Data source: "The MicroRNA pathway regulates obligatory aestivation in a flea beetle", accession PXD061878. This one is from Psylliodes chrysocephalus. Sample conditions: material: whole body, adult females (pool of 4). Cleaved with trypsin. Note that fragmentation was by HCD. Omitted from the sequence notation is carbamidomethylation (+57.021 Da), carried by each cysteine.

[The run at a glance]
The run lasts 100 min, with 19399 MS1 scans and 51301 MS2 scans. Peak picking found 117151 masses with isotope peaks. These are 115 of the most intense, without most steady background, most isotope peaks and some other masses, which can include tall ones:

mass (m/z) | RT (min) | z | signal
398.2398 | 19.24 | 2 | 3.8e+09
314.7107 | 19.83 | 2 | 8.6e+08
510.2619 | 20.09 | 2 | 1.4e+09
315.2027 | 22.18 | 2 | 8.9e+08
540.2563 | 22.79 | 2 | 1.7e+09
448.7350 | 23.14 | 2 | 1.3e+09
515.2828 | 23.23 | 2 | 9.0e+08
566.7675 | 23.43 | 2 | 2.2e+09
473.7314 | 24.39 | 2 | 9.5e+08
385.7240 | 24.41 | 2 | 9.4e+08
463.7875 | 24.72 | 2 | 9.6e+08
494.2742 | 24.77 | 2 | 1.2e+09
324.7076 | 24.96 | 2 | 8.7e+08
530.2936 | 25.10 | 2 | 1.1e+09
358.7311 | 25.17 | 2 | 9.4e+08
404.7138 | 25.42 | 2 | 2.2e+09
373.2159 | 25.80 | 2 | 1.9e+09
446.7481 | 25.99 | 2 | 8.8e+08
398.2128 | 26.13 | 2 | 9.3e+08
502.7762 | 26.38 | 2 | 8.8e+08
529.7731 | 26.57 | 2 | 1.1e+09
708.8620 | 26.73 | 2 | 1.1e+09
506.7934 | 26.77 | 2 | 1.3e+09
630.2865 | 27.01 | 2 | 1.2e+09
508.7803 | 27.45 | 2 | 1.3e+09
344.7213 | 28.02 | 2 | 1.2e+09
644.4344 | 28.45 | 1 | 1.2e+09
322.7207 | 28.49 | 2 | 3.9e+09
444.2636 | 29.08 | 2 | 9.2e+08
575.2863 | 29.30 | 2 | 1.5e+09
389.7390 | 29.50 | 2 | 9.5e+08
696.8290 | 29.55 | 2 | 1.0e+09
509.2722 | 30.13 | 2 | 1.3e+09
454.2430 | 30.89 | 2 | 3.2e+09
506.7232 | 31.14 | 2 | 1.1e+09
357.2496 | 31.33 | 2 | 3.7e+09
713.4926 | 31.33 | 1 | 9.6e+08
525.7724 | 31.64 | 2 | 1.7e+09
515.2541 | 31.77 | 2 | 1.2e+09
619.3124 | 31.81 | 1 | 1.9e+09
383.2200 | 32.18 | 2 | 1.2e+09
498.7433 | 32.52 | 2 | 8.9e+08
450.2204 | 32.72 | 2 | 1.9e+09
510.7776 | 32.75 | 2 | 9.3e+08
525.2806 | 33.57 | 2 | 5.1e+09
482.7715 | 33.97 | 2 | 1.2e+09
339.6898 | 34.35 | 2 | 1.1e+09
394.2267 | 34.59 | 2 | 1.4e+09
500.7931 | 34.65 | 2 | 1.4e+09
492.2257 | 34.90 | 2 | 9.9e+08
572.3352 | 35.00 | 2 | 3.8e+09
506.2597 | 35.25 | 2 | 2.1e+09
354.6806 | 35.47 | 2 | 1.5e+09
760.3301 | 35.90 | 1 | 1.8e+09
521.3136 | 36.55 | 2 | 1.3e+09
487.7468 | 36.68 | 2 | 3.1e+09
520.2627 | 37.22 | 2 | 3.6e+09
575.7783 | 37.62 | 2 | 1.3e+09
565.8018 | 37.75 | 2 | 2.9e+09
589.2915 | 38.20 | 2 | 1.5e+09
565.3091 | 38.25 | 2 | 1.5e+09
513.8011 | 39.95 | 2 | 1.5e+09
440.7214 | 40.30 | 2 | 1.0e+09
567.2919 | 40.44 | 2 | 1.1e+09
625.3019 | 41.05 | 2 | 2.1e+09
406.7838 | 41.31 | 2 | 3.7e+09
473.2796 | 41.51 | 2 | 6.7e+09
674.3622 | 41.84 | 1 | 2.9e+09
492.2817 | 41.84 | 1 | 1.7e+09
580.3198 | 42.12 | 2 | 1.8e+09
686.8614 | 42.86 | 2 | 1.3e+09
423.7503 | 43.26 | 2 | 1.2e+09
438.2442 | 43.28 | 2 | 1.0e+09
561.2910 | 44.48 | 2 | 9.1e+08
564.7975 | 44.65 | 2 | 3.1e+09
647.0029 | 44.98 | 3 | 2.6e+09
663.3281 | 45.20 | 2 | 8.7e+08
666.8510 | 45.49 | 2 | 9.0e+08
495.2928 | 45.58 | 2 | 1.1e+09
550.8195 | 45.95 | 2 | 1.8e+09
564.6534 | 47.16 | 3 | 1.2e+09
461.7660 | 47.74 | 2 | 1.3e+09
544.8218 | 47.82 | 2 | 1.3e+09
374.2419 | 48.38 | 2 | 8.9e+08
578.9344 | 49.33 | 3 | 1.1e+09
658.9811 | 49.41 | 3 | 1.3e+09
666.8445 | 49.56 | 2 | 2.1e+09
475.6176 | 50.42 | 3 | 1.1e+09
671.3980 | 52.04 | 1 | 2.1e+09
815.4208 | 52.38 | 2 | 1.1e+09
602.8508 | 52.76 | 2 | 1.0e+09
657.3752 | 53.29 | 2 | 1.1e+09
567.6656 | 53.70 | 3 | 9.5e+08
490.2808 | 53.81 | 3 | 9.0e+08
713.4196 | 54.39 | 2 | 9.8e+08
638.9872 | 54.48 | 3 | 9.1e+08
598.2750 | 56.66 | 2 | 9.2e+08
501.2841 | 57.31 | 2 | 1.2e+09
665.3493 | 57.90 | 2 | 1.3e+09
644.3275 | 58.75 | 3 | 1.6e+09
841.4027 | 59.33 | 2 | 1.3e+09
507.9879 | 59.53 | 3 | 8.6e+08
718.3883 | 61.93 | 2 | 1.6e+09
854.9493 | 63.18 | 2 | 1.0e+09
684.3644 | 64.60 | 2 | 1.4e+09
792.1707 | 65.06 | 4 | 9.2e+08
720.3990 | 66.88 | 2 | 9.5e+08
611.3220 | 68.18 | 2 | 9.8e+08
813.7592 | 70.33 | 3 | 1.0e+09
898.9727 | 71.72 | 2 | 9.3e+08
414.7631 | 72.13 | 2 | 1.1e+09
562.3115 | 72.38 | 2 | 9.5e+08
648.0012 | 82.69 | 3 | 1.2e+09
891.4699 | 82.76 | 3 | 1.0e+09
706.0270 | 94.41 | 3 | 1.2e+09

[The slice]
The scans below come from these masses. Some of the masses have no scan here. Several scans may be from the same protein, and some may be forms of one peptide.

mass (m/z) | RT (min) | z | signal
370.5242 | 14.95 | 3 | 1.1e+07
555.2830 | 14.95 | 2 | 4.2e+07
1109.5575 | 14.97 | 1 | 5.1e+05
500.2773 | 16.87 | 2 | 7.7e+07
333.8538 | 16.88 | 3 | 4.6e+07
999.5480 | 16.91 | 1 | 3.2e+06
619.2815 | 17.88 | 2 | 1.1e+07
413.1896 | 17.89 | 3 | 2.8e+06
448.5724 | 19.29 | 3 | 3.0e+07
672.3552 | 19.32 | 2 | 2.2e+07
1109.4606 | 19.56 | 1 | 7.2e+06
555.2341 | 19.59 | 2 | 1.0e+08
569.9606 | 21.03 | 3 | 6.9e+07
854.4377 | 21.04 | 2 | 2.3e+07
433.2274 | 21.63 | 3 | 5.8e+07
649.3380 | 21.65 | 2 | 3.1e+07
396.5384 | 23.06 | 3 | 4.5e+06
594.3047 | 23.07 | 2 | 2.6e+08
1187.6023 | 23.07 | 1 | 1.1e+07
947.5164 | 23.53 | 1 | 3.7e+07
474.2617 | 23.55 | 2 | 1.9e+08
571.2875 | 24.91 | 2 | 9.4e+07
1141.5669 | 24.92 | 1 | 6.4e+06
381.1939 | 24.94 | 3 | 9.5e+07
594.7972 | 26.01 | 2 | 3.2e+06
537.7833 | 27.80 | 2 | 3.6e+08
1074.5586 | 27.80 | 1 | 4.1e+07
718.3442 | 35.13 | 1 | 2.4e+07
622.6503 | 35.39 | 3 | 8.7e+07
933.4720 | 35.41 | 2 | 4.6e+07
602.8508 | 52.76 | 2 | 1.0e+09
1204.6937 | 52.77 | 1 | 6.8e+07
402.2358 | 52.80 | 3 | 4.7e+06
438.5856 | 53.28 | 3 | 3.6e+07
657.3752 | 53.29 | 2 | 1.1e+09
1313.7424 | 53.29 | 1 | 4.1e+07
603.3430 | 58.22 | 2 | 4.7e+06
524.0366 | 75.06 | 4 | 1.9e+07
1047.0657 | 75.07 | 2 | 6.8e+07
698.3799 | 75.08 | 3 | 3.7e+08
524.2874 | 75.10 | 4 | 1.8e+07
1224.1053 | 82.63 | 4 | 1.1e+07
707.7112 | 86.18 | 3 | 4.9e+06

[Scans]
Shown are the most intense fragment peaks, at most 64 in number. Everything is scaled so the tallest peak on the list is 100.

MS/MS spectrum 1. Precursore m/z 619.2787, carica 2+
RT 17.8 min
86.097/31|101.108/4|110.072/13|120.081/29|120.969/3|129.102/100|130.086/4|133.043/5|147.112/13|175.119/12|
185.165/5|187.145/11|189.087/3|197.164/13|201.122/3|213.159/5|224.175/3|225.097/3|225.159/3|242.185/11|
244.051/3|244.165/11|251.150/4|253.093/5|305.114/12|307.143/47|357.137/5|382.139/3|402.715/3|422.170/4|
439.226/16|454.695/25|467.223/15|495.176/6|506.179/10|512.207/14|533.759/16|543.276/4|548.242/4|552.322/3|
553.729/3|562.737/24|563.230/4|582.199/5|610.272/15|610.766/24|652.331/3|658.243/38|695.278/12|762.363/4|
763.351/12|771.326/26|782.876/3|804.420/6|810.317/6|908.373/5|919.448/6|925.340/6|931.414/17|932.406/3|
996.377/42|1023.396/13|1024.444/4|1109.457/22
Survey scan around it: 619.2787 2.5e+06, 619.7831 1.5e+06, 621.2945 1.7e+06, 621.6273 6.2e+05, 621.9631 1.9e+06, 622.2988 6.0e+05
Candidate peptides: {"KLADDLCDCK": 0.99}
Assignments: y_1-H2O+ 129.10; y_2+ 307.14; y_8+ 996.38; immonium L/I 86.10; p-NH3++ 610.77; y_9+ 1109.46; b_8+ 931.41; p-H2O++ 610.27; y_1+ 147.11; y_5+ 695.28; b_2+ 242.19; y_6+ 810.32; y_7+ 925.34; immonium C(cam) 133.04; y_4+ 582.20; a_1+ 101.11; y_1-NH3+ 130.09; y_3+ 422.17; b_5+ 543.28; b_2-H2O+ 224.18; b_2-NH3+ 225.16

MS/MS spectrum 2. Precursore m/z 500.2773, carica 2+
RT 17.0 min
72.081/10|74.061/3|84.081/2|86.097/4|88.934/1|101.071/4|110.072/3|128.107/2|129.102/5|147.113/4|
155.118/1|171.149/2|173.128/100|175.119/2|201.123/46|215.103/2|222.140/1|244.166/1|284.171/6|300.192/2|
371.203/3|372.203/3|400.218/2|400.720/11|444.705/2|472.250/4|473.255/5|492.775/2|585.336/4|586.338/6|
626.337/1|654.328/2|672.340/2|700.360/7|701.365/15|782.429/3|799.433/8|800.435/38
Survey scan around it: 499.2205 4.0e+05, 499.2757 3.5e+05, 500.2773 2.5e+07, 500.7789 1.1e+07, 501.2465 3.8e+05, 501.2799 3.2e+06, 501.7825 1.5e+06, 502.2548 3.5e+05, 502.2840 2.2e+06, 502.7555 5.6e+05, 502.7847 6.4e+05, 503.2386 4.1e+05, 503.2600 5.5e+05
Candidate peptides: {"TVVDITSHK": 0.99}
Assignments: a_2+ 173.13; b_2+ 201.12; immonium V 72.08; y_7+ 799.43; y_6+ 700.36; y_2+ 284.17; y_1-H2O+ 129.10; y_4+ 472.25; immonium L/I 86.10; y_5+ 585.34; y_1+ 147.11; y_3+ 371.20; immonium H 110.07; a_1+ 74.06; internal VD 215.10; y_7++ 400.22; b_3+ 300.19; immonium K-NH3 84.08

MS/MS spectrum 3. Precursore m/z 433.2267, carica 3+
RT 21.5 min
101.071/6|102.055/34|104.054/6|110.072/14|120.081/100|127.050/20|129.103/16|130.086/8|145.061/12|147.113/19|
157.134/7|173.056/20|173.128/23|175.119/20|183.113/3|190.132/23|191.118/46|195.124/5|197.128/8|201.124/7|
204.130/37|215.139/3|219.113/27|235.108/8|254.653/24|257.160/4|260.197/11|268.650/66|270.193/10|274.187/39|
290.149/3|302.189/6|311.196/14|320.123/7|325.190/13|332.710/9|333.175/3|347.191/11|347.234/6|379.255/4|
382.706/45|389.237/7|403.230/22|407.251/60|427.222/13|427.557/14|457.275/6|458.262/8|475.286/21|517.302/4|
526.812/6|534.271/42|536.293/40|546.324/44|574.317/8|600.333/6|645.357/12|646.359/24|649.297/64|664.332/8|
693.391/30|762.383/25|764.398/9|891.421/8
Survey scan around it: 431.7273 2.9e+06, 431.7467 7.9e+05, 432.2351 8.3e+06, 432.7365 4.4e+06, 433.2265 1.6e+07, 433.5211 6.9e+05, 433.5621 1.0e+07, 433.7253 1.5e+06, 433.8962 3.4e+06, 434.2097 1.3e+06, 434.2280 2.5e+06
Candidate peptides: {"RLHELDMEVR": 0.99}
Assignments: b_4++ 268.65; y_5+ 649.30; b_3+ 407.25; b_6++ 382.71; y_4+ 534.27; b_4+ 536.29; y_2+ 274.19; b_3++ 204.13; immonium E 102.06; y_6+ 762.38; y_3+ 403.23; y_1+ 175.12; immonium H 110.07; p-H2O+++ iso1 427.56; b_5++ 325.19; p-H2O+++ 427.22; b_2+ 270.19; b_6+ 764.40; y_7+ 891.42; b_3-H2O+ 389.24; immonium M 104.05; b_3-H2O++ 195.12; y_2-NH3+ 257.16; a_3+ 379.26

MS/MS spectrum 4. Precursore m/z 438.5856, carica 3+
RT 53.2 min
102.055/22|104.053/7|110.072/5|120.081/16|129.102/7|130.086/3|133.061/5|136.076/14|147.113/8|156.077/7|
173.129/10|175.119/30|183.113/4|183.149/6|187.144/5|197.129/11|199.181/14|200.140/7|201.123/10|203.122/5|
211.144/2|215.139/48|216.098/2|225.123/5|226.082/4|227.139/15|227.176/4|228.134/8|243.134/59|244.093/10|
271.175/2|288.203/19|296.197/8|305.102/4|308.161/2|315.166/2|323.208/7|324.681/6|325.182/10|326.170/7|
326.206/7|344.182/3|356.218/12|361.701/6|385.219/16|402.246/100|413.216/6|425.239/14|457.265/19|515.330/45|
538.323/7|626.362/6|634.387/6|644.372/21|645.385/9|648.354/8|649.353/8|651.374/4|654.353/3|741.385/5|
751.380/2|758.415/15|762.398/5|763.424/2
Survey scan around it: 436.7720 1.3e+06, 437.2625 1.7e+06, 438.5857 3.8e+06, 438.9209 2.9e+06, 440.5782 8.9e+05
Candidate peptides: {"LEITVNELNIR": 0.99}
Assignments: y_3+ 402.25; b_2+ 243.13; a_2+ 215.14; y_4+ 515.33; y_1+ 175.12; immonium E 102.06; y_5+ 644.37; y_2+ 288.20; b_4+ 457.27; y_3-NH3+ 385.22; y_6+ 758.42; b_3+ 356.22; internal TV-CO 173.13; internal NE 244.09; internal TV 201.12; internal LN 228.13; internal EIT-H2O 326.17; internal LN-CO 200.14; b_5-H2O+ 538.32; y_5-H2O+ 626.36; b_2-H2O+ 225.12; y_6-NH3+ 741.39; internal TV-H2O 183.11; internal NE-H2O 226.08; internal EIT 344.18; internal NE-CO 216.10; internal TVN 315.17; y_2-NH3+ 271.18

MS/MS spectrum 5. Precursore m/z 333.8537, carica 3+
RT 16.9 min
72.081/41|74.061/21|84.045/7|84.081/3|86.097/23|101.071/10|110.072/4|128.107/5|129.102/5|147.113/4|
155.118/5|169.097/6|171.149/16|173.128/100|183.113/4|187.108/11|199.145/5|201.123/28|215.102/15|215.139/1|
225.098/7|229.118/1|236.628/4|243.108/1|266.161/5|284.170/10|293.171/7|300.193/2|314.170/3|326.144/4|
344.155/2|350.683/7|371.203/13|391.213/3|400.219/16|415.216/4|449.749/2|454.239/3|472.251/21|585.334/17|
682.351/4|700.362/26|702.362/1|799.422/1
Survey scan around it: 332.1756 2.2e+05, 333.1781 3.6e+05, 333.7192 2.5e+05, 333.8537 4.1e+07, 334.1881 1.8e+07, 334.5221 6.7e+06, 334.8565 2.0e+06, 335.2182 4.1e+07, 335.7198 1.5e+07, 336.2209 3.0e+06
The same neutral mass as scan 2, at another charge and at about the same time. Shared peaks include scan 2's y_1+, y_2+, y_3+, y_4+, y_5+, y_6+, y_7+ and y_7++.
Candidate peptides: {"TVVDITSHK": 0.99}
Assignments: a_2+ 173.13; immonium V 72.08; b_2+ 201.12; y_6+ 700.36; immonium L/I 86.10; y_1++ 74.06; y_4+ 472.25; y_5+ 585.33; y_7++ 400.22; internal VV-CO 171.15; internal VD 215.10; y_3+ 371.20; internal VD-CO 187.11; y_2+ 284.17; y_5++ 293.17; internal SH 225.10; y_6++ 350.68; internal VV 199.15; y_1-H2O+ 129.10; y_2-H2O+ 266.16; immonium H 110.07; b_4+ 415.22; y_6-H2O+ 682.35; b_2-H2O+ 183.11; y_4++ 236.63; y_1+ 147.11; internal TSH 326.14; immonium K-NH3 84.08; y_4-H2O+ 454.24; y_7-H2O++ 391.21; internal VVD 314.17; b_3+ 300.19; y_8++ 449.75; y_7+ 799.42; internal IT 215.14; internal DI 229.12

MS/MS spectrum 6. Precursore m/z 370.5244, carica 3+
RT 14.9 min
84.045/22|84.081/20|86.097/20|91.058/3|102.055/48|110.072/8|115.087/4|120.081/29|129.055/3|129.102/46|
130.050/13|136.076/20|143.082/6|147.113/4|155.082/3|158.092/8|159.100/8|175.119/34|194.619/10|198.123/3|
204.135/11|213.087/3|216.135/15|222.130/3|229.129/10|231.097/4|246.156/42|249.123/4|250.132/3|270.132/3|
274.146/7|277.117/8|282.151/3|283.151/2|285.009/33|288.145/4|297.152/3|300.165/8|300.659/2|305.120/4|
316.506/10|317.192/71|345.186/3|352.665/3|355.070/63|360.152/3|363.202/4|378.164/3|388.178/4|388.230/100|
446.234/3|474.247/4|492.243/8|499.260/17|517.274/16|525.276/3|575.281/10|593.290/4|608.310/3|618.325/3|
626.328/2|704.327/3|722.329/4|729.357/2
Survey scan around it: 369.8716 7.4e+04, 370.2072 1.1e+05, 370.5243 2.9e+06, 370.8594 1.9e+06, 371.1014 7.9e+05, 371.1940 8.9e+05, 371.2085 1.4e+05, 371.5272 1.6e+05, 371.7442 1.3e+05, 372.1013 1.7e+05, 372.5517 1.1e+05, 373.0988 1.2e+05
Candidate peptides: {"SKFETEAAAR": 0.98}
Assignments: y_4+ 388.23; y_3+ 317.19; immonium E 102.06; y_2+ 246.16; y_1+ 175.12; immonium F 120.08; immonium E-H2O 84.05; immonium K-NH3 84.08; y_5-H2O+ 499.26; y_5+ 517.27; b_2+ 216.14; y_4++ 194.62; y_2-NH3+ 229.13; b_5-H2O+ 575.28; internal FE 277.12; y_1-NH3+ 158.09; y_3++ 159.10; b_4+ 492.24; y_3-NH3+ 300.17; internal AA 143.08; b_5-H2O++ 288.15; b_3+ 363.20; b_5+ 593.29; b_6+ 722.33; b_7-H2O++ 388.18; internal FE-CO 249.12; internal ET 231.10; internal AA-CO 115.09; internal FET-H2O 360.15; internal ET-H2O 213.09; y_6+ 618.33; y_5-H2O++ 250.13; b_6-H2O+ 704.33; b_6-H2O++ 352.67; internal FET 378.16; b_5++ 297.15; b_2-H2O+ 198.12; b_3-H2O+ 345.19; y_6-H2O++ 300.66; y_7-H2O+ 729.36

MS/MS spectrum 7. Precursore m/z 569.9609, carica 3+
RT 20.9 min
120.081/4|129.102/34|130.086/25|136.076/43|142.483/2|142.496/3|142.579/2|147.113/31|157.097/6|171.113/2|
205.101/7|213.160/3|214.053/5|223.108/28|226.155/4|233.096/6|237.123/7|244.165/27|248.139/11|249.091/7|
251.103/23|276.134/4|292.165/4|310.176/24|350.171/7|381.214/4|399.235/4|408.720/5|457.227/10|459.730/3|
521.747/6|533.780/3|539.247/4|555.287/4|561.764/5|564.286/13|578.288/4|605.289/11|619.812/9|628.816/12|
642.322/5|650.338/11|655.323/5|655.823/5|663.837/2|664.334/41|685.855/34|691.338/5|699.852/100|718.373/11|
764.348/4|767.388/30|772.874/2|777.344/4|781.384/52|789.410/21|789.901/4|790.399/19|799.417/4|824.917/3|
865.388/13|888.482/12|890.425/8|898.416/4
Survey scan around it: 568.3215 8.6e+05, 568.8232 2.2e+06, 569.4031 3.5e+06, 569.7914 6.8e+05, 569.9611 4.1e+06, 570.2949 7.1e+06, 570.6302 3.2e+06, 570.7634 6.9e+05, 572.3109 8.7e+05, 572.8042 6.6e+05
Candidate peptides: {"RLENERDELTAAYK": 0.99}
Assignments: b_12++ 699.85; b_13++ 781.38; immonium Y 136.08; b_11++ 664.33; y_1-H2O+ 129.10; y_1+ 147.11; y_13-H2O++ 767.39; y_1-NH3+ 130.09; y_2+ 310.18; p-NH3+++ 564.29; b_10++ 628.82; b_4-H2O++ 248.14; b_7++ 457.23; b_10-H2O++ 619.81; b_8++ 521.75; b_12-NH3++ 691.34; b_5+ 642.32; y_11++ 655.32; b_11-NH3++ 655.82; y_3+ 381.21; b_9++ 578.29; b_3+ 399.24; y_2-H2O+ 292.17; y_9++ 533.78; b_13-NH3++ 772.87

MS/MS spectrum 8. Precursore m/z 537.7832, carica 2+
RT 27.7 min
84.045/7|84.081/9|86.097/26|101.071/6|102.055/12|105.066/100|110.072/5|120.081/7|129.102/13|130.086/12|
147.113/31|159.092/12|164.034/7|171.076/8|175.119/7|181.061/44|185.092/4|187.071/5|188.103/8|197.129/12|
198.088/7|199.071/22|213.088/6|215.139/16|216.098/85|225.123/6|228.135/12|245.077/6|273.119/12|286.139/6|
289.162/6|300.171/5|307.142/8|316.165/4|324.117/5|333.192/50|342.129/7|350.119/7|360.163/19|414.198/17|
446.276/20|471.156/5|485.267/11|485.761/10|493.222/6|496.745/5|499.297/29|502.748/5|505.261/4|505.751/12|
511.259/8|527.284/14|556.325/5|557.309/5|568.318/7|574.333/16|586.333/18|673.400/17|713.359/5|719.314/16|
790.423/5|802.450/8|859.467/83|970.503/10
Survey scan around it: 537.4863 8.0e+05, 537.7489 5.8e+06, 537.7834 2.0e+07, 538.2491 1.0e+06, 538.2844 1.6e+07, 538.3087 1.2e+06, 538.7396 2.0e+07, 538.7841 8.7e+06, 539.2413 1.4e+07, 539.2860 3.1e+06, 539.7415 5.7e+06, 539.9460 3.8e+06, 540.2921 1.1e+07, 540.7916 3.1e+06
Candidate peptides: {"SQGEVQIWK": 0.99}
Assignments: b_2+ 216.10; y_7+ 859.47; y_2+ 333.19; y_1+ 147.11; immonium L/I 86.10; b_2-NH3+ 199.07; y_3+ 446.28; internal QGEV 414.20; y_5+ 673.40; y_4+ 574.33; y_1-H2O+ 129.10; b_3+ 273.12; immonium E 102.06; y_1-NH3+ 130.09; internal VQ 228.14; immonium W 159.09; y_8-NH3+ 970.50; immonium K-NH3 84.08; y_6+ 802.45; a_2+ 188.10; b_2-H2O+ 198.09; immonium E-H2O 84.05; internal GEV 286.14; immonium Q 101.07; internal GE 187.07; y_4-NH3+ 557.31; y_4-H2O+ 556.33; internal IW 300.17; y_2-NH3+ 316.17

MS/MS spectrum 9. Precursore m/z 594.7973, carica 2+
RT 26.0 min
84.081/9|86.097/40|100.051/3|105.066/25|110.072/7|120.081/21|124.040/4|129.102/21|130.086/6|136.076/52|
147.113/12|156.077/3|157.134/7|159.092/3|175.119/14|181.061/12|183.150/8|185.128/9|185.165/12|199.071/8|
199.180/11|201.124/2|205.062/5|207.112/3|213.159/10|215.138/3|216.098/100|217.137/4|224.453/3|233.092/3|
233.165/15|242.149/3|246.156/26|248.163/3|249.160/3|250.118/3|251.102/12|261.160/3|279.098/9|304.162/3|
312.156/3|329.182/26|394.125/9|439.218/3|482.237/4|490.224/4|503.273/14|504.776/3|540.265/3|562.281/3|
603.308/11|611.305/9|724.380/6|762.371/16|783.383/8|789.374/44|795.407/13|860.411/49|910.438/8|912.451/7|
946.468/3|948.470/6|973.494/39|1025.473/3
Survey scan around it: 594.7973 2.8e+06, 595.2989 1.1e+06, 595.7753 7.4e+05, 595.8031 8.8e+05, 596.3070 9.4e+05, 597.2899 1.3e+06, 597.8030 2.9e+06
Candidate peptides: {"SQLAGQ[+0.9840]LEDAR": 0.98}
Assignments: b_2+ 216.10; y_8+ 860.41; y_7+ 789.37; immonium L/I 86.10; y_9+ 973.49; y_2+ 246.16; b_3+ 329.18; y_1+ 175.12; y_5+ 603.31; internal LA 185.13; b_2-NH3+ 199.07; internal LA-CO 157.13; y_4+ 490.22; b_3-NH3+ 312.16; internal QL 242.15

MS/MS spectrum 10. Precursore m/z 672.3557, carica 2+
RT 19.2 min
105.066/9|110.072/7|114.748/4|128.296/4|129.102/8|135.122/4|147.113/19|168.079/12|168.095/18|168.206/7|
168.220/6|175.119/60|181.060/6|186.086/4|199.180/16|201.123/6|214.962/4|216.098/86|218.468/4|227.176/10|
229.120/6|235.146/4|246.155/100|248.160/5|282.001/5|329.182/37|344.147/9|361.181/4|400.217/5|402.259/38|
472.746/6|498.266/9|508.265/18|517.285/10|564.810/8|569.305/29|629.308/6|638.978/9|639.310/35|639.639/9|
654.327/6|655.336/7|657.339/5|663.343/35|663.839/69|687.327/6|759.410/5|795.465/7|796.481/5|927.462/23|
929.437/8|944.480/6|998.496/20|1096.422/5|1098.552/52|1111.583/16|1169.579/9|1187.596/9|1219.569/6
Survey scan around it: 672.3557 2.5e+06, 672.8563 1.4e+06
Against scan 9, this peptide measures about 155.12 Da heavier. The peaks in common include that scan's b_2+, b_3+ and y_1+. Moved by the same mass: that scan's y_7+ to 944.48 (y_8+ here).
Candidate peptides: {"SQLAGQLEDARR": 0.99}
Assignments: b_2+ 216.10; p-NH3++ 663.84; y_1+ 175.12; y_3+ 402.26; b_3+ 329.18; p-H2O++ 663.34; y_8-NH3+ 927.46; y_9-NH3+ 998.50; y_9++ 508.27; y_10-NH3+ 1111.58; y_4+ 517.29; b_11+ 1169.58; y_10++ 564.81; y_5-NH3+ 629.31; y_8++ 472.75; y_8+ 944.48; b_4+ 400.22; y_6+ 759.41; internal GQ 186.09

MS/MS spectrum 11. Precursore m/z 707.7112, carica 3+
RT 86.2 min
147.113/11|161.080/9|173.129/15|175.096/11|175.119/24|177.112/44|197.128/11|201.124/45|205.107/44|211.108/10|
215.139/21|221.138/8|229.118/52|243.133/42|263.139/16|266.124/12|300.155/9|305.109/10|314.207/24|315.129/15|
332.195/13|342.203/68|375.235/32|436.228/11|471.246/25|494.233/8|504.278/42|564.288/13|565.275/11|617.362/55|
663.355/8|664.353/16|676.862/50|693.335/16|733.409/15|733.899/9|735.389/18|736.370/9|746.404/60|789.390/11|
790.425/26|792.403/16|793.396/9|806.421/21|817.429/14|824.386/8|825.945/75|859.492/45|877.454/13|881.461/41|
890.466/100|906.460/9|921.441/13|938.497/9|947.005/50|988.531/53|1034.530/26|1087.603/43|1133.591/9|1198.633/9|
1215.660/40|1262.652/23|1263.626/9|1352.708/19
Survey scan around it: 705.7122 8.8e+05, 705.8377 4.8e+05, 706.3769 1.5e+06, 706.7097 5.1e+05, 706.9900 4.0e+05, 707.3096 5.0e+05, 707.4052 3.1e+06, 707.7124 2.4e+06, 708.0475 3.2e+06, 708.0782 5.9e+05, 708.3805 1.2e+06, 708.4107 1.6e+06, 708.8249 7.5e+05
Candidate peptides: {"S[+27.9949]ILEANLHQVEIELESIR": 0.75, "[+27.9949]-SILEANLHQVEIELESIR": 0.15}
Assignments under the best match: y_15++ 890.47; y_14++ 825.95; b_3+ 342.20; y_6+ 746.40; y_5+ 617.36; y_8+ 988.53; b_2+ 229.12; y_11++ 676.86; y_16++ 947.01; a_2+ 201.12; y_7+ 859.49; y_9+ 1087.60; internal LE 243.13; y_4+ 504.28; y_15-H2O++ 881.46; y_10+ 1215.66; y_3+ 375.24; y_13++ 790.43; b_9+ 1034.53; b_4+ 471.25; a_3+ 314.21; y_1+ 175.12; internal LE-CO 215.14; y_11+ 1352.71; internal EAN 315.13; y_12++ 733.41; y_14-NH3++ 817.43; internal HQ 266.12; internal ANLH 436.23; b_2-H2O+ 211.11; b_10+ 1133.59; y_16-NH3++ 938.50; b_8+ 906.46; y_10-NH3+ 1198.63; internal HQVE 494.23

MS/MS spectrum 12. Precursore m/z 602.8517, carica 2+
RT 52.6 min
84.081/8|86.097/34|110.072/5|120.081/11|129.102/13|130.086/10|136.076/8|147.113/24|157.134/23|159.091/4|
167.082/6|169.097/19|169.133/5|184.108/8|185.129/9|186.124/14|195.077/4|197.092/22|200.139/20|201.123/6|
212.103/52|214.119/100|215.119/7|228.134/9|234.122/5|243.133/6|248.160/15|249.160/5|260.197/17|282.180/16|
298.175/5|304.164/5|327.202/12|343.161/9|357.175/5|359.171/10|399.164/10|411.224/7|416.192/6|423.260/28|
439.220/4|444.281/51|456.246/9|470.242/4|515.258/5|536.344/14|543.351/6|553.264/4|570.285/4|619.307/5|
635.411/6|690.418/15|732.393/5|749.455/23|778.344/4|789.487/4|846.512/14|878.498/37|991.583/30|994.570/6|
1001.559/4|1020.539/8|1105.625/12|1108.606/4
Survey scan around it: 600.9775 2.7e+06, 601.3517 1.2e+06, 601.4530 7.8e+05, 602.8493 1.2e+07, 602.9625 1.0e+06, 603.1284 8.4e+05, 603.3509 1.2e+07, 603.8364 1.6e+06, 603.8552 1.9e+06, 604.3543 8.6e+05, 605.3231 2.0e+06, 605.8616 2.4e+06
Candidate peptides: {"VNIENVIYLK": 0.99}
Assignments: b_2+ 214.12; y_7+ 878.50; immonium L/I 86.10; y_8+ 991.58; y_3+ 423.26; y_1+ 147.11; y_6+ 749.46; b_2-NH3+ 197.09; internal NI-CO 200.14; y_2+ 260.20; a_2+ 186.12; y_4+ 536.34; y_1-H2O+ 129.10; b_3+ 327.20; y_9+ 1105.63; y_1-NH3+ 130.09; b_4+ 456.25; internal ENV 343.16; internal NI 228.13; immonium Y 136.08; immonium K-NH3 84.08; b_2+ iso1 215.12; internal IE 243.13; y_5+ 635.41; internal NIE 357.18; b_5+ 570.29; b_4-NH3+ 439.22; b_5-NH3+ 553.26

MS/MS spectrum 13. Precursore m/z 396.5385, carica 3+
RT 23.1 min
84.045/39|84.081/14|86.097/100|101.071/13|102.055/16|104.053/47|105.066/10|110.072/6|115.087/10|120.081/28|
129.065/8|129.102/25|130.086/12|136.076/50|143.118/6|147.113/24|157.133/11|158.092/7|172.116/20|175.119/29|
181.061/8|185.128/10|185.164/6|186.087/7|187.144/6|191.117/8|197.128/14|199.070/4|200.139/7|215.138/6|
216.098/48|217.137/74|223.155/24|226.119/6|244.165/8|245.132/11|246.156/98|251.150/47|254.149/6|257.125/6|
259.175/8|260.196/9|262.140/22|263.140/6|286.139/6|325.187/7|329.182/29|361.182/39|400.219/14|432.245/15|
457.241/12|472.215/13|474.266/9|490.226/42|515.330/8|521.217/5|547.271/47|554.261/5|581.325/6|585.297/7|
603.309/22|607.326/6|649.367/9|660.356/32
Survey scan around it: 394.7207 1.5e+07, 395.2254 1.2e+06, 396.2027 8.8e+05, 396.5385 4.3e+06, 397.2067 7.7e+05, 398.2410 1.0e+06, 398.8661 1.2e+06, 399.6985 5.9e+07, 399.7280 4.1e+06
Relative to scan 9, this peptide measures about 0.99 Da lighter. The peaks in common include scan 9's b_2+, b_3+, y_1+, y_2+, y_4+ and y_5+.
Candidate peptides: {"SQLAGQLEDAR": 0.99}
Assignments: immonium L/I 86.10; y_2+ 246.16; b_2+ 216.10; y_4+ 490.23; y_3+ 361.18; immonium E-H2O 84.05; y_1+ 175.12; b_3+ 329.18; y_5+ 603.31; immonium E 102.06; b_4+ 400.22; immonium Q 101.07; y_4-H2O+ 472.22; b_5+ 457.24; y_1-NH3+ 158.09; b_6+ 585.30; internal AGQ 257.13; b_2-NH3+ 199.07

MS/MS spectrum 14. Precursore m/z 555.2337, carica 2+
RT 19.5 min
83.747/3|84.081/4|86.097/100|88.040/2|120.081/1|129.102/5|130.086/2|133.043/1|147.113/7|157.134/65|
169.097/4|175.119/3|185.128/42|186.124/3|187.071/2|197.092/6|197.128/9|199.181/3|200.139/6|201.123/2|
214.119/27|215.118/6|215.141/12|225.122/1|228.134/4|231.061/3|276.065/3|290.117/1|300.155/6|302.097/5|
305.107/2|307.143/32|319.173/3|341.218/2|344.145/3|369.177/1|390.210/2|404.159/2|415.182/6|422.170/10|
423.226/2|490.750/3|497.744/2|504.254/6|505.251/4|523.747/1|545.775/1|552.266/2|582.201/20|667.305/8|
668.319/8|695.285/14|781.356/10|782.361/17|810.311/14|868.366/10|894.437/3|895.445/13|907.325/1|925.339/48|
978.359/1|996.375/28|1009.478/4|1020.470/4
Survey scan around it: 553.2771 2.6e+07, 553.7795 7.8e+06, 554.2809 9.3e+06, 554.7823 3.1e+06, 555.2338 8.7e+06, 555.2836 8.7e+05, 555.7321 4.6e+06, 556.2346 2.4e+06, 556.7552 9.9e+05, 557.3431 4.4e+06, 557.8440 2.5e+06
Compared with scan 1, this peptide measures about 128.09 Da lighter. Shared peaks include scan 1's y_1+, y_2+, y_3+, y_4+, y_5+, y_6+, y_7+ and y_8+. Shifted by that mass: that scan's b_5+ to 415.18 (b_4+ here).
Candidate peptides: {"LADDLCDCK": 0.99}
Assignments: immonium L/I 86.10; a_2+ 157.13; y_7+ 925.34; b_2+ 185.13; y_2+ 307.14; y_8+ 996.38; y_4+ 582.20; y_5+ 695.29; y_6+ 810.31; y_3+ 422.17; y_1+ 147.11; b_4+ 415.18; b_3+ 300.16; internal ADD 302.10; y_1-H2O+ 129.10; immonium K-NH3 84.08; internal DDL 344.15; internal CD 276.07; internal DD 231.06; y_1-NH3+ 130.09; immonium D 88.04; y_3-H2O+ 404.16; internal AD 187.07; y_8-H2O+ 978.36; y_2-NH3+ 290.12; y_7-H2O+ 907.33; immonium C(cam) 133.04

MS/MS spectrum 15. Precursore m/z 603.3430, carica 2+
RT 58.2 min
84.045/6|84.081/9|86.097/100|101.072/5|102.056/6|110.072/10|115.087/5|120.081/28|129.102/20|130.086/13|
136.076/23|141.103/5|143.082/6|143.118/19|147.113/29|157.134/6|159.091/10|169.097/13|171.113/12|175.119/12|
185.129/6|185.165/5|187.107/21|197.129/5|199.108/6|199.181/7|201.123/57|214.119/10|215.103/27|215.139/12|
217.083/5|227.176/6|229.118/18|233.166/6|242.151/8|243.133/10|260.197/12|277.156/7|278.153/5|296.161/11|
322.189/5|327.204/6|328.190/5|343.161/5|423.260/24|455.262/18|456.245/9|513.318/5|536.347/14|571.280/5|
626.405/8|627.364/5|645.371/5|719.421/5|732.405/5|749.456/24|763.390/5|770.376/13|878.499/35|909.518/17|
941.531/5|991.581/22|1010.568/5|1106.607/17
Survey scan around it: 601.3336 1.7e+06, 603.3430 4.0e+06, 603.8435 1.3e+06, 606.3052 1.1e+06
Against scan 12, this peptide measures about 0.98 Da heavier. Recurring here: scan 12's y_1+, y_2+, y_3+, y_4+, y_6+, y_7+ and y_8+. Shifted by that mass: scan 12's b_2+ to 215.10, b_3+ to 328.19, y_9+ to 1106.61.
Candidate peptides: {"VN[+0.9840]IENVIYLK": 0.99}
Assignments: immonium L/I 86.10; internal N[+0.9840]I-CO 201.12; y_7+ 878.50; y_1+ 147.11; b_2+ 215.10; y_3+ 423.26; y_6+ 749.46; immonium Y 136.08; y_8+ 991.58; a_2+ 187.11; y_1-H2O+ 129.10; internal N[+0.9840]I 229.12; y_9+ 1106.61; y_4+ 536.35; y_1-NH3+ 130.09; internal IE-CO 215.14; y_2+ 260.20; internal IE 243.13; internal NV 214.12; internal IENV 456.25; immonium K-NH3 84.08; internal IY 277.16; immonium E 102.06; internal NVI 327.20; immonium E-H2O 84.05; b_3+ 328.19; internal ENV 343.16

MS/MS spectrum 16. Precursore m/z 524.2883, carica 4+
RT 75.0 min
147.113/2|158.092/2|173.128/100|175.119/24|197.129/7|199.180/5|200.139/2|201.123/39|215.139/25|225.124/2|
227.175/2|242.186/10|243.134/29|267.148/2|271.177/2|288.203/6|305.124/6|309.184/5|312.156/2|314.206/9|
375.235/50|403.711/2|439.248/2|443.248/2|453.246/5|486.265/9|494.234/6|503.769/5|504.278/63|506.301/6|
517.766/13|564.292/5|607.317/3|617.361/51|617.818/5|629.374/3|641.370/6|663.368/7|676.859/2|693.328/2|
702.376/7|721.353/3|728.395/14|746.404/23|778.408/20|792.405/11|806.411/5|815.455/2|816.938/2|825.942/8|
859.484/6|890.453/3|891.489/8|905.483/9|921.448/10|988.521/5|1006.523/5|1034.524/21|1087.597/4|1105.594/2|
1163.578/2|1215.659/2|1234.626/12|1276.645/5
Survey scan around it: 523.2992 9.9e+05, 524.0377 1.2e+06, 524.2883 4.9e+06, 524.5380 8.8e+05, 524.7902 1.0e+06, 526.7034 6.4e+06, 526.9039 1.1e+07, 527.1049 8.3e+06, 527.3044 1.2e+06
Candidate peptides: {"SILEANLHQVEIELESIR at M+1": 0.99}
Assignments: a_2+ 173.13; y_4+ 504.28; y_5+ 617.36; y_3+ 375.24; b_2+ 201.12; internal LE 243.13; internal LE-CO 215.14; y_1+ 175.12; y_6+ 746.40; y_6-H2O+ 728.40; b_11+ 1234.63; b_3+ 314.21; y_4-H2O+ 486.27; y_14++ 825.94; y_7+ 859.48; y_2+ 288.20; internal HQVE 494.23; y_8+ 988.52; b_11++ 617.82; y_5++ 309.18; b_9++ 503.77; b_9+ 1006.52; internal IL-CO 199.18; y_9+ 1087.60; y_15++ 890.45; y_2-NH3+ 271.18; b_10+ 1105.59; y_11++ 676.86; y_14-H2O++ 816.94; y_1-NH3+ 158.09; internal IL 227.18; b_4+ 443.25; internal LE-H2O 225.12; y_10+ 1215.66

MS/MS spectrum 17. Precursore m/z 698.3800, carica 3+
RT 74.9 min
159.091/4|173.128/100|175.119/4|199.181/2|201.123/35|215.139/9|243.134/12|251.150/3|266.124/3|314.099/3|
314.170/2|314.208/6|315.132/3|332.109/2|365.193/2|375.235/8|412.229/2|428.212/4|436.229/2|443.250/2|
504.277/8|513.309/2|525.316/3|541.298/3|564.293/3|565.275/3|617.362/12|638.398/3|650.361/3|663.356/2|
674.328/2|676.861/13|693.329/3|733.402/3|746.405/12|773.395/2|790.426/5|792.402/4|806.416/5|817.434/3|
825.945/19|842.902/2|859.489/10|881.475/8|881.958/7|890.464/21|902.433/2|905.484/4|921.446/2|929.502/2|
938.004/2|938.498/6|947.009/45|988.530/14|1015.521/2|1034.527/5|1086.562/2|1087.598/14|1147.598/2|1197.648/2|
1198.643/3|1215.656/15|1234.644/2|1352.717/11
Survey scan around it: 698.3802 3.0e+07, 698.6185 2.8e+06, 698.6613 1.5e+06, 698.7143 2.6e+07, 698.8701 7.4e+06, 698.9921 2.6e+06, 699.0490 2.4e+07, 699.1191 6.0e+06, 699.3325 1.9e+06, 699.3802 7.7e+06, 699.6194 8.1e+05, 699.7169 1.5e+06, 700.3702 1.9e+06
Candidate peptides: {"SILEANLHQVEIELESIR": 0.99}
Assignments: a_2+ 173.13; y_16++ 947.01; b_2+ 201.12; y_15++ 890.46; y_14++ 825.95; y_10+ 1215.66; y_8+ 988.53; y_9+ 1087.60; y_11++ 676.86; internal LE 243.13; y_5+ 617.36; y_6+ 746.41; y_11+ 1352.72; y_7+ 859.49; internal LE-CO 215.14; y_3+ 375.24; y_4+ 504.28; y_15-NH3++ 881.96; b_3+ 314.21; y_16-NH3++ 938.50; y_13++ 790.43; y_1+ 175.12; internal LEAN 428.21; internal HQ 266.12; internal LH 251.15; y_12++ 733.40; internal EAN 315.13; y_10-H2O+ iso1 1198.64; y_14-NH3++ 817.43; internal ANLH 436.23; b_11+ 1234.64; y_16-H2O++ 938.00; internal LEA 314.17; y_10-H2O+ 1197.65; y_6-NH3++ 365.19; b_4+ 443.25

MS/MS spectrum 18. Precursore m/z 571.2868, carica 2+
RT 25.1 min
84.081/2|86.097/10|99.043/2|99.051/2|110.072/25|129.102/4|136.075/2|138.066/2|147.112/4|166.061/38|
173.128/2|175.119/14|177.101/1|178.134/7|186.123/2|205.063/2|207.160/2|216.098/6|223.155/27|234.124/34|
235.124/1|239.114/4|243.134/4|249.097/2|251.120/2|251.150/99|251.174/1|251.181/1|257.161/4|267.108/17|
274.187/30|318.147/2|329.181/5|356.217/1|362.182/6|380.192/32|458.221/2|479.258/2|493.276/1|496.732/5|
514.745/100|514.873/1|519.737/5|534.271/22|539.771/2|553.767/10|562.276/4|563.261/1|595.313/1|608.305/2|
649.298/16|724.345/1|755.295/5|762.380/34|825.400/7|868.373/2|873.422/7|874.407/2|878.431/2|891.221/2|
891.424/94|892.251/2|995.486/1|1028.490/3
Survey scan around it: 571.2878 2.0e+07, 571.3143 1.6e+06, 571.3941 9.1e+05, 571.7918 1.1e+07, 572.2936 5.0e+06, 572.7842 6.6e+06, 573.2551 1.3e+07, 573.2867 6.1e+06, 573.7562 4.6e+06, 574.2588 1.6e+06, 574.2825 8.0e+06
Against scan 3, this peptide measures about 156.10 Da lighter. Recurring here: that scan's y_1+, y_2+, y_4+, y_5+, y_6+ and y_7+. Moved by the same mass: scan 3's b_3+ to 251.15 (b_2+ here), b_4+ to 380.19 (b_3+ here), b_6+ to 608.31 (b_5+ here).
Candidate peptides: {"LHELDMEVR": 0.99}
Assignments: y_8++ 514.75; b_2+ 251.15; y_7+ 891.42; y_6+ 762.38; b_3+ 380.19; y_2+ 274.19; a_2+ 223.16; immonium H 110.07; y_4+ 534.27; internal HE 267.11; y_5+ 649.30; y_1+ 175.12; immonium L/I 86.10; b_3-H2O+ 362.18; internal EL 243.13; internal HE-CO 239.11; y_2-NH3+ 257.16; y_8+ 1028.49; b_5+ 608.31; internal HE-H2O 249.10; b_4+ 493.28

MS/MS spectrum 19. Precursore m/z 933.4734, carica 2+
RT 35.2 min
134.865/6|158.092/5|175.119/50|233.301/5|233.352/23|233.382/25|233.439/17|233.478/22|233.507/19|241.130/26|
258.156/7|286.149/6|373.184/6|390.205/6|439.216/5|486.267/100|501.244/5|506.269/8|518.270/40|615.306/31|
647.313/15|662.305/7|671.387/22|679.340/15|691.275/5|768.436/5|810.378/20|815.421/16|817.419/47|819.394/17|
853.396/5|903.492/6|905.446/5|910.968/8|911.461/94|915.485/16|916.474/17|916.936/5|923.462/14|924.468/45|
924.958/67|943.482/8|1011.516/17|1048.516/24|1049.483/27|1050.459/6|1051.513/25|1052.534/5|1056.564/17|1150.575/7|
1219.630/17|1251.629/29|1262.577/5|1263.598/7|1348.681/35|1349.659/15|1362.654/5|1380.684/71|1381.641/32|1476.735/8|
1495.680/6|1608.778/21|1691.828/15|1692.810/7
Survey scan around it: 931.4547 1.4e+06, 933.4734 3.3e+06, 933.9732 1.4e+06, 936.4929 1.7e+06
Candidate peptides: {"TRLDETVQLYEQSQR": 0.99}
Assignments: b_4+ 486.27; y_11+ 1380.68; p-NH3++ 924.96; y_1+ 175.12; p-H2O++ 924.47; y_4+ 518.27; b_11+ 1348.68; b_5+ 615.31; y_10+ 1251.63; b_2-NH3+ 241.13; y_8+ 1051.51; y_13+ 1608.78; y_6+ 810.38; b_9+ 1056.56; b_10+ 1219.63; b_7+ 815.42; a_8+ 915.49; y_5+ 647.31; b_14+ 1691.83; y_7+ 923.46; b_8+ 943.48; b_12+ 1476.74; b_2+ 258.16; y_9+ 1150.58; y_3-NH3+ 373.18; y_3+ 390.21; y_2-NH3+ 286.15; y_12+ 1495.68; y_11-H2O+ 1362.65; y_4-NH3+ 501.24; y_7-H2O+ 905.45; y_1-NH3+ 158.09

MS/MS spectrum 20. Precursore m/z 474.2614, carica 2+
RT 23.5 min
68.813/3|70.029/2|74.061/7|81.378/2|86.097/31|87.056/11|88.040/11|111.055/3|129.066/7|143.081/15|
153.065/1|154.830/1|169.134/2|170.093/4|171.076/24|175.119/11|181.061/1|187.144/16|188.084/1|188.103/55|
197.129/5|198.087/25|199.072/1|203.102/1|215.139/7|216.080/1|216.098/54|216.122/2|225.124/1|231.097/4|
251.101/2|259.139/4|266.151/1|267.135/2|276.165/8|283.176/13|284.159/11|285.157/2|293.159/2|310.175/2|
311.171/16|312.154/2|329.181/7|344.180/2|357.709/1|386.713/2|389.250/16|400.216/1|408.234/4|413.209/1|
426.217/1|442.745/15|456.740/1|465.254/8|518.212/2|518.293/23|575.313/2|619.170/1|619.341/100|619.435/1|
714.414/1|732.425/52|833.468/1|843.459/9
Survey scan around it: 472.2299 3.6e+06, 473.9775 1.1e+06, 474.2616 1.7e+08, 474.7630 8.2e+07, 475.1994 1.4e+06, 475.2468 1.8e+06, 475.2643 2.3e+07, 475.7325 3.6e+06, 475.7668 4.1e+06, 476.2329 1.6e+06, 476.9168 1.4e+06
Candidate peptides: {"NTITELTR": 0.99}
Assignments: y_5+ 619.34; a_2+ 188.10; b_2+ 216.10; y_6+ 732.43; immonium L/I 86.10; b_2-H2O+ 198.09; y_4+ 518.29; y_3+ 389.25; b_3-H2O+ 311.17; internal TI-CO 187.14; y_1+ 175.12; a_1+ 87.06; y_2+ 276.17; p-H2O++ 465.25; immonium T 74.06; internal TI 215.14; b_3+ 329.18; internal TI-H2O 197.13; y_7-H2O++ 408.23; internal TE 231.10; y_2-NH3+ 259.14; y_5++ 310.18; internal ITE 344.18; b_3-NH3+ 312.15; y_7+ 833.47; y_6-H2O++ 357.71; b_2-NH3+ 199.07; y_6-H2O+ 714.41; internal TE-CO 203.10

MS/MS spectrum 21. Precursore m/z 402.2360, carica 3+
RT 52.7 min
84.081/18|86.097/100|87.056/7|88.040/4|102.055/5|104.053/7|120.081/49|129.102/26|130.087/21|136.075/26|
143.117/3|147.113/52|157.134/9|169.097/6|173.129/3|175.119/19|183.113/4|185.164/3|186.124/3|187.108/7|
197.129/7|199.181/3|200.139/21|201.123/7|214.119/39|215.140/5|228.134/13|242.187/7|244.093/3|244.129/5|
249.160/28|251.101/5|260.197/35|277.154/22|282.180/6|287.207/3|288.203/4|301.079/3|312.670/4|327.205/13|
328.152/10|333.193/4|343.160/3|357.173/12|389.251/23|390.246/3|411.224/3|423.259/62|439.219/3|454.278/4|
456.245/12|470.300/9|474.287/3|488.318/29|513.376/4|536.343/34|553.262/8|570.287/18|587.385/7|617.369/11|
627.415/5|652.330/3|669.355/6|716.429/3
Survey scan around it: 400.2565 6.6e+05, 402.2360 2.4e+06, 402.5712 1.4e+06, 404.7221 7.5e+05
The same neutral mass as scan 12, in a different charge state and at about the same time. Shared peaks include scan 12's b_2+, b_3+, b_4+, b_5+, y_1+, y_2+, y_3+ and y_4+.
Candidate peptides: {"VNIENVIYLK": 0.99}
Assignments: immonium L/I 86.10; y_3+ 423.26; y_1+ 147.11; b_2+ 214.12; y_2+ 260.20; y_4+ 536.34; internal IY-CO 249.16; y_1-H2O+ 129.10; immonium Y 136.08; internal IY 277.15; internal NI-CO 200.14; y_1-NH3+ 130.09; b_5+ 570.29; immonium K-NH3 84.08; internal NI 228.13; b_3+ 327.21; b_4+ 456.25; b_5-NH3+ 553.26; immonium N 87.06; y_2-H2O+ 242.19; b_6+ 669.36; immonium E 102.06; a_2+ 186.12; internal EN 244.09; b_4-NH3+ 439.22; b_6-NH3+ 652.33; internal ENV 343.16

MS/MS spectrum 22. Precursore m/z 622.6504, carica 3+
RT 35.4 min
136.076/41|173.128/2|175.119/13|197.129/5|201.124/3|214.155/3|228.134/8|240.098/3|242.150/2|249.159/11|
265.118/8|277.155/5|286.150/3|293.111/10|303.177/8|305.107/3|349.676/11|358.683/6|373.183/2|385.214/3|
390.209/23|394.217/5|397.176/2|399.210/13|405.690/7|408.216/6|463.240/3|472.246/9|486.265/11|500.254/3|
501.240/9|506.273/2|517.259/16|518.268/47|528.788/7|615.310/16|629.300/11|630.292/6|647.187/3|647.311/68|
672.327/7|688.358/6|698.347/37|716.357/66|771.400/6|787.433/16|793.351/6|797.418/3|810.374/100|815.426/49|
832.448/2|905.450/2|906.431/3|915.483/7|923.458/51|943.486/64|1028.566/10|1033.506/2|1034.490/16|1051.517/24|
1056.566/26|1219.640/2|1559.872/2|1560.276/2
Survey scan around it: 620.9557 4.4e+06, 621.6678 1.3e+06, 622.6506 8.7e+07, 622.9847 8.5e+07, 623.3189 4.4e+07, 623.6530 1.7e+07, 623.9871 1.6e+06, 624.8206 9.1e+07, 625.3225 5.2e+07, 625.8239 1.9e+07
The same neutral mass as scan 19, at another charge and at about the same time. The peaks in common include scan 19's b_10+, y_1+, y_3+, y_4+, y_5+, y_6+, y_7+ and y_8+.
Candidate peptides: {"TRLDETVQLYEQSQR": 0.99}
Assignments: y_6+ 810.37; y_5+ 647.31; b_6+ 716.36; b_8+ 943.49; y_7+ 923.46; b_7+ 815.43; y_4+ 518.27; immonium Y 136.08; b_6-H2O+ 698.35; b_9+ 1056.57; y_8+ 1051.52; y_3+ 390.21; b_5+ 615.31; y_8-H2O++ 517.26; y_8-NH3+ 1034.49; a_7+ 787.43; y_1+ 175.12; b_7-H2O++ 399.21; b_4+ 486.27; y_5-H2O+ 629.30; internal LY-CO 249.16; b_6-H2O++ 349.68; internal YE 293.11; a_9+ 1028.57; b_8++ 472.25; y_4-NH3+ 501.24; internal VQ 228.13; internal YE-CO 265.12; y_2+ 303.18; y_6++ 405.69; a_8+ 915.48; b_9++ 528.79; y_6-NH3+ 793.35; b_7++ 408.22; a_6+ 688.36; b_6++ 358.68; internal LY 277.16; internal QL-CO 214.16; b_7-H2O+ 797.42; y_7-NH3+ 906.43; b_8-H2O++ 463.24; internal TV 201.12; y_4-H2O+ 500.25; y_2-NH3+ 286.15; internal TV-CO 173.13; y_3-NH3+ 373.18; b_10+ 1219.64; internal QL 242.15; y_8-H2O+ 1033.51; y_6-NH3++ 397.18; y_7-H2O+ 905.45

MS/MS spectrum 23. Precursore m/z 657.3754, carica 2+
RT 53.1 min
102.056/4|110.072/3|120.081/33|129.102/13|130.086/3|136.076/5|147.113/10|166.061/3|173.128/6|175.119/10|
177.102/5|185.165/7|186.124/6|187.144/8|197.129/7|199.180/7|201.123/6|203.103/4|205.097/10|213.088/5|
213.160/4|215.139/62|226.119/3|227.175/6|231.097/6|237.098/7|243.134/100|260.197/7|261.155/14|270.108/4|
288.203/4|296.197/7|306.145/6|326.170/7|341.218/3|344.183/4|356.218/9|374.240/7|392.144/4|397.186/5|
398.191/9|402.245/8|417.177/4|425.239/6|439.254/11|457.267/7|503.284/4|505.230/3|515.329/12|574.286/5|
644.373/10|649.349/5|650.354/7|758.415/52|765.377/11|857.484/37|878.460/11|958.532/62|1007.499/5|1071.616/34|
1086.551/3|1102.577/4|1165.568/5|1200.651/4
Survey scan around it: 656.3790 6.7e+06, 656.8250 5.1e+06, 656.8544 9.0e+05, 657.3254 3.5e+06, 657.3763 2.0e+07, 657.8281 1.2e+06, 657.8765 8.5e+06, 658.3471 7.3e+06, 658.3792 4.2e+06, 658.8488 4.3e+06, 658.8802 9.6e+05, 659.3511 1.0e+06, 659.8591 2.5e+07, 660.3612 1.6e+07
Same neutral mass as scan 4, in a different charge state and at about the same time. Recurring here: scan 4's b_3+, b_4+, y_1+, y_2+, y_3+, y_4+, y_5+ and y_6+.
Candidate peptides: {"LEITVNELNIR": 0.99}
Assignments: b_2+ 243.13; y_8+ 958.53; a_2+ 215.14; y_6+ 758.42; y_7+ 857.48; y_9+ 1071.62; y_4+ 515.33; b_4-H2O+ 439.25; y_1+ 175.12; y_5+ 644.37; b_3+ 356.22; y_3+ 402.25; b_4+ 457.27; internal EIT-H2O 326.17; internal TV 201.12; internal TV-CO 173.13; internal EIT 344.18; immonium E 102.06; y_2+ 288.20; y_10+ 1200.65; internal LNI 341.22

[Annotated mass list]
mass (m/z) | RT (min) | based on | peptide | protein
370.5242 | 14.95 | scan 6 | SKFETEAAAR | Paramyosin (A0A9P0GES1)
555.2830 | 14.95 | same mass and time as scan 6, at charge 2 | SKFETEAAAR | Paramyosin (A0A9P0GES1)
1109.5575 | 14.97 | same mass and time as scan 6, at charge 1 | SKFETEAAAR | Paramyosin (A0A9P0GES1)
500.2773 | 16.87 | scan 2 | TVVDITSHK | Paramyosin (A0A9P0GES1)
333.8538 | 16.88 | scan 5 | TVVDITSHK | Paramyosin (A0A9P0GES1)
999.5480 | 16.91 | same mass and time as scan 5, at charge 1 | TVVDITSHK | Paramyosin (A0A9P0GES1)
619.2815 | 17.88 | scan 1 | KLADDLCDCK | Paramyosin (A0A9P0GES1)
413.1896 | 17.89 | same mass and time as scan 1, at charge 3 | KLADDLCDCK | Paramyosin (A0A9P0GES1)
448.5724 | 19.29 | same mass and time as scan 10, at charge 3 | SQLAGQLEDARR | Paramyosin (A0A9P0GES1)
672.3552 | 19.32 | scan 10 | SQLAGQLEDARR | Paramyosin (A0A9P0GES1)
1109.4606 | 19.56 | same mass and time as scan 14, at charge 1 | LADDLCDCK | Paramyosin (A0A9P0GES1)
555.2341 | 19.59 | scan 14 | LADDLCDCK | Paramyosin (A0A9P0GES1)
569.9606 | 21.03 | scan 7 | RLENERDELTAAYK | Paramyosin (A0A9P0GES1)
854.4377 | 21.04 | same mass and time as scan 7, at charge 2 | RLENERDELTAAYK | Paramyosin (A0A9P0GES1)
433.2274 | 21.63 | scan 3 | RLHELDMEVR | Paramyosin (A0A9P0GES1)
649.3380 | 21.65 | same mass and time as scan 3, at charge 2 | RLHELDMEVR | Paramyosin (A0A9P0GES1)
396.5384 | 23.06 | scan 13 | SQLAGQLEDAR | Paramyosin (A0A9P0GES1)
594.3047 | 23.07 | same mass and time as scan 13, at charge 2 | SQLAGQLEDAR | Paramyosin (A0A9P0GES1)
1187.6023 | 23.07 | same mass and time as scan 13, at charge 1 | SQLAGQLEDAR | Paramyosin (A0A9P0GES1)
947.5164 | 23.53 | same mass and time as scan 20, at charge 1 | NTITELTR | Paramyosin (A0A9P0GES1)
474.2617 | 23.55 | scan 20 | NTITELTR | Paramyosin (A0A9P0GES1)
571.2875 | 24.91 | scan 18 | LHELDMEVR | Paramyosin (A0A9P0GES1)
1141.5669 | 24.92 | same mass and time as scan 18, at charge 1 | LHELDMEVR | Paramyosin (A0A9P0GES1)
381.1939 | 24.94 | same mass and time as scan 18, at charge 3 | LHELDMEVR | Paramyosin (A0A9P0GES1)
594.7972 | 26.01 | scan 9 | SQLAGQ[+0.9840]LEDAR | Paramyosin (A0A9P0GES1)
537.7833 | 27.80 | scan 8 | SQGEVQIWK | Paramyosin (A0A9P0GES1)
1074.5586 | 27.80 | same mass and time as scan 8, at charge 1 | SQGEVQIWK | Paramyosin (A0A9P0GES1)
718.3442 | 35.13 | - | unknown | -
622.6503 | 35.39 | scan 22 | TRLDETVQLYEQSQR | Paramyosin (A0A9P0GES1)
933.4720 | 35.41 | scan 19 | TRLDETVQLYEQSQR | Paramyosin (A0A9P0GES1)
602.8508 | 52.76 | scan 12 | VNIENVIYLK | Paramyosin (A0A9P0GES1)
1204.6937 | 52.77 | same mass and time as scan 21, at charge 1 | VNIENVIYLK | Paramyosin (A0A9P0GES1)
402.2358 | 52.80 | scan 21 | VNIENVIYLK | Paramyosin (A0A9P0GES1)
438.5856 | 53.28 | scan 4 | LEITVNELNIR | Paramyosin (A0A9P0GES1)
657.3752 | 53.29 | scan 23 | LEITVNELNIR | Paramyosin (A0A9P0GES1)
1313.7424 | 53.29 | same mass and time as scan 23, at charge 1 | LEITVNELNIR | Paramyosin (A0A9P0GES1)
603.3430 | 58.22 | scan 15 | VN[+0.9840]IENVIYLK | Paramyosin (A0A9P0GES1)
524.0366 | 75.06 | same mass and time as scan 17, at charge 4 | SILEANLHQVEIELESIR | Paramyosin (A0A9P0GES1)
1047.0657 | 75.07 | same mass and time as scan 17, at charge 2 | SILEANLHQVEIELESIR | Paramyosin (A0A9P0GES1)
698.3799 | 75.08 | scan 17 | SILEANLHQVEIELESIR | Paramyosin (A0A9P0GES1)
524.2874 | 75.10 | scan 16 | SILEANLHQVEIELESIR at M+1 | Paramyosin (A0A9P0GES1)
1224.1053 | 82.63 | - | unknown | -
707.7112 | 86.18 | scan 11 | S[+27.9949]ILEANLHQVEIELESIR (site uncertain) | Paramyosin (A0A9P0GES1)

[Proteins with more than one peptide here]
- Scans 1, 2, 3, 4, 5, 6, 7, 8, 9, 10, 11, 12, 13, 14, 15, 16, 17, 18, 19, 20, 21, 22 and 23: 15 peptides of Paramyosin (PSYICH_LOCUS13448, A0A9P0GES1). These scans cover residues 180-190, 197-205, 224-245, 255-272, 292-310, 386-400 and 432-473 of its 878 residues.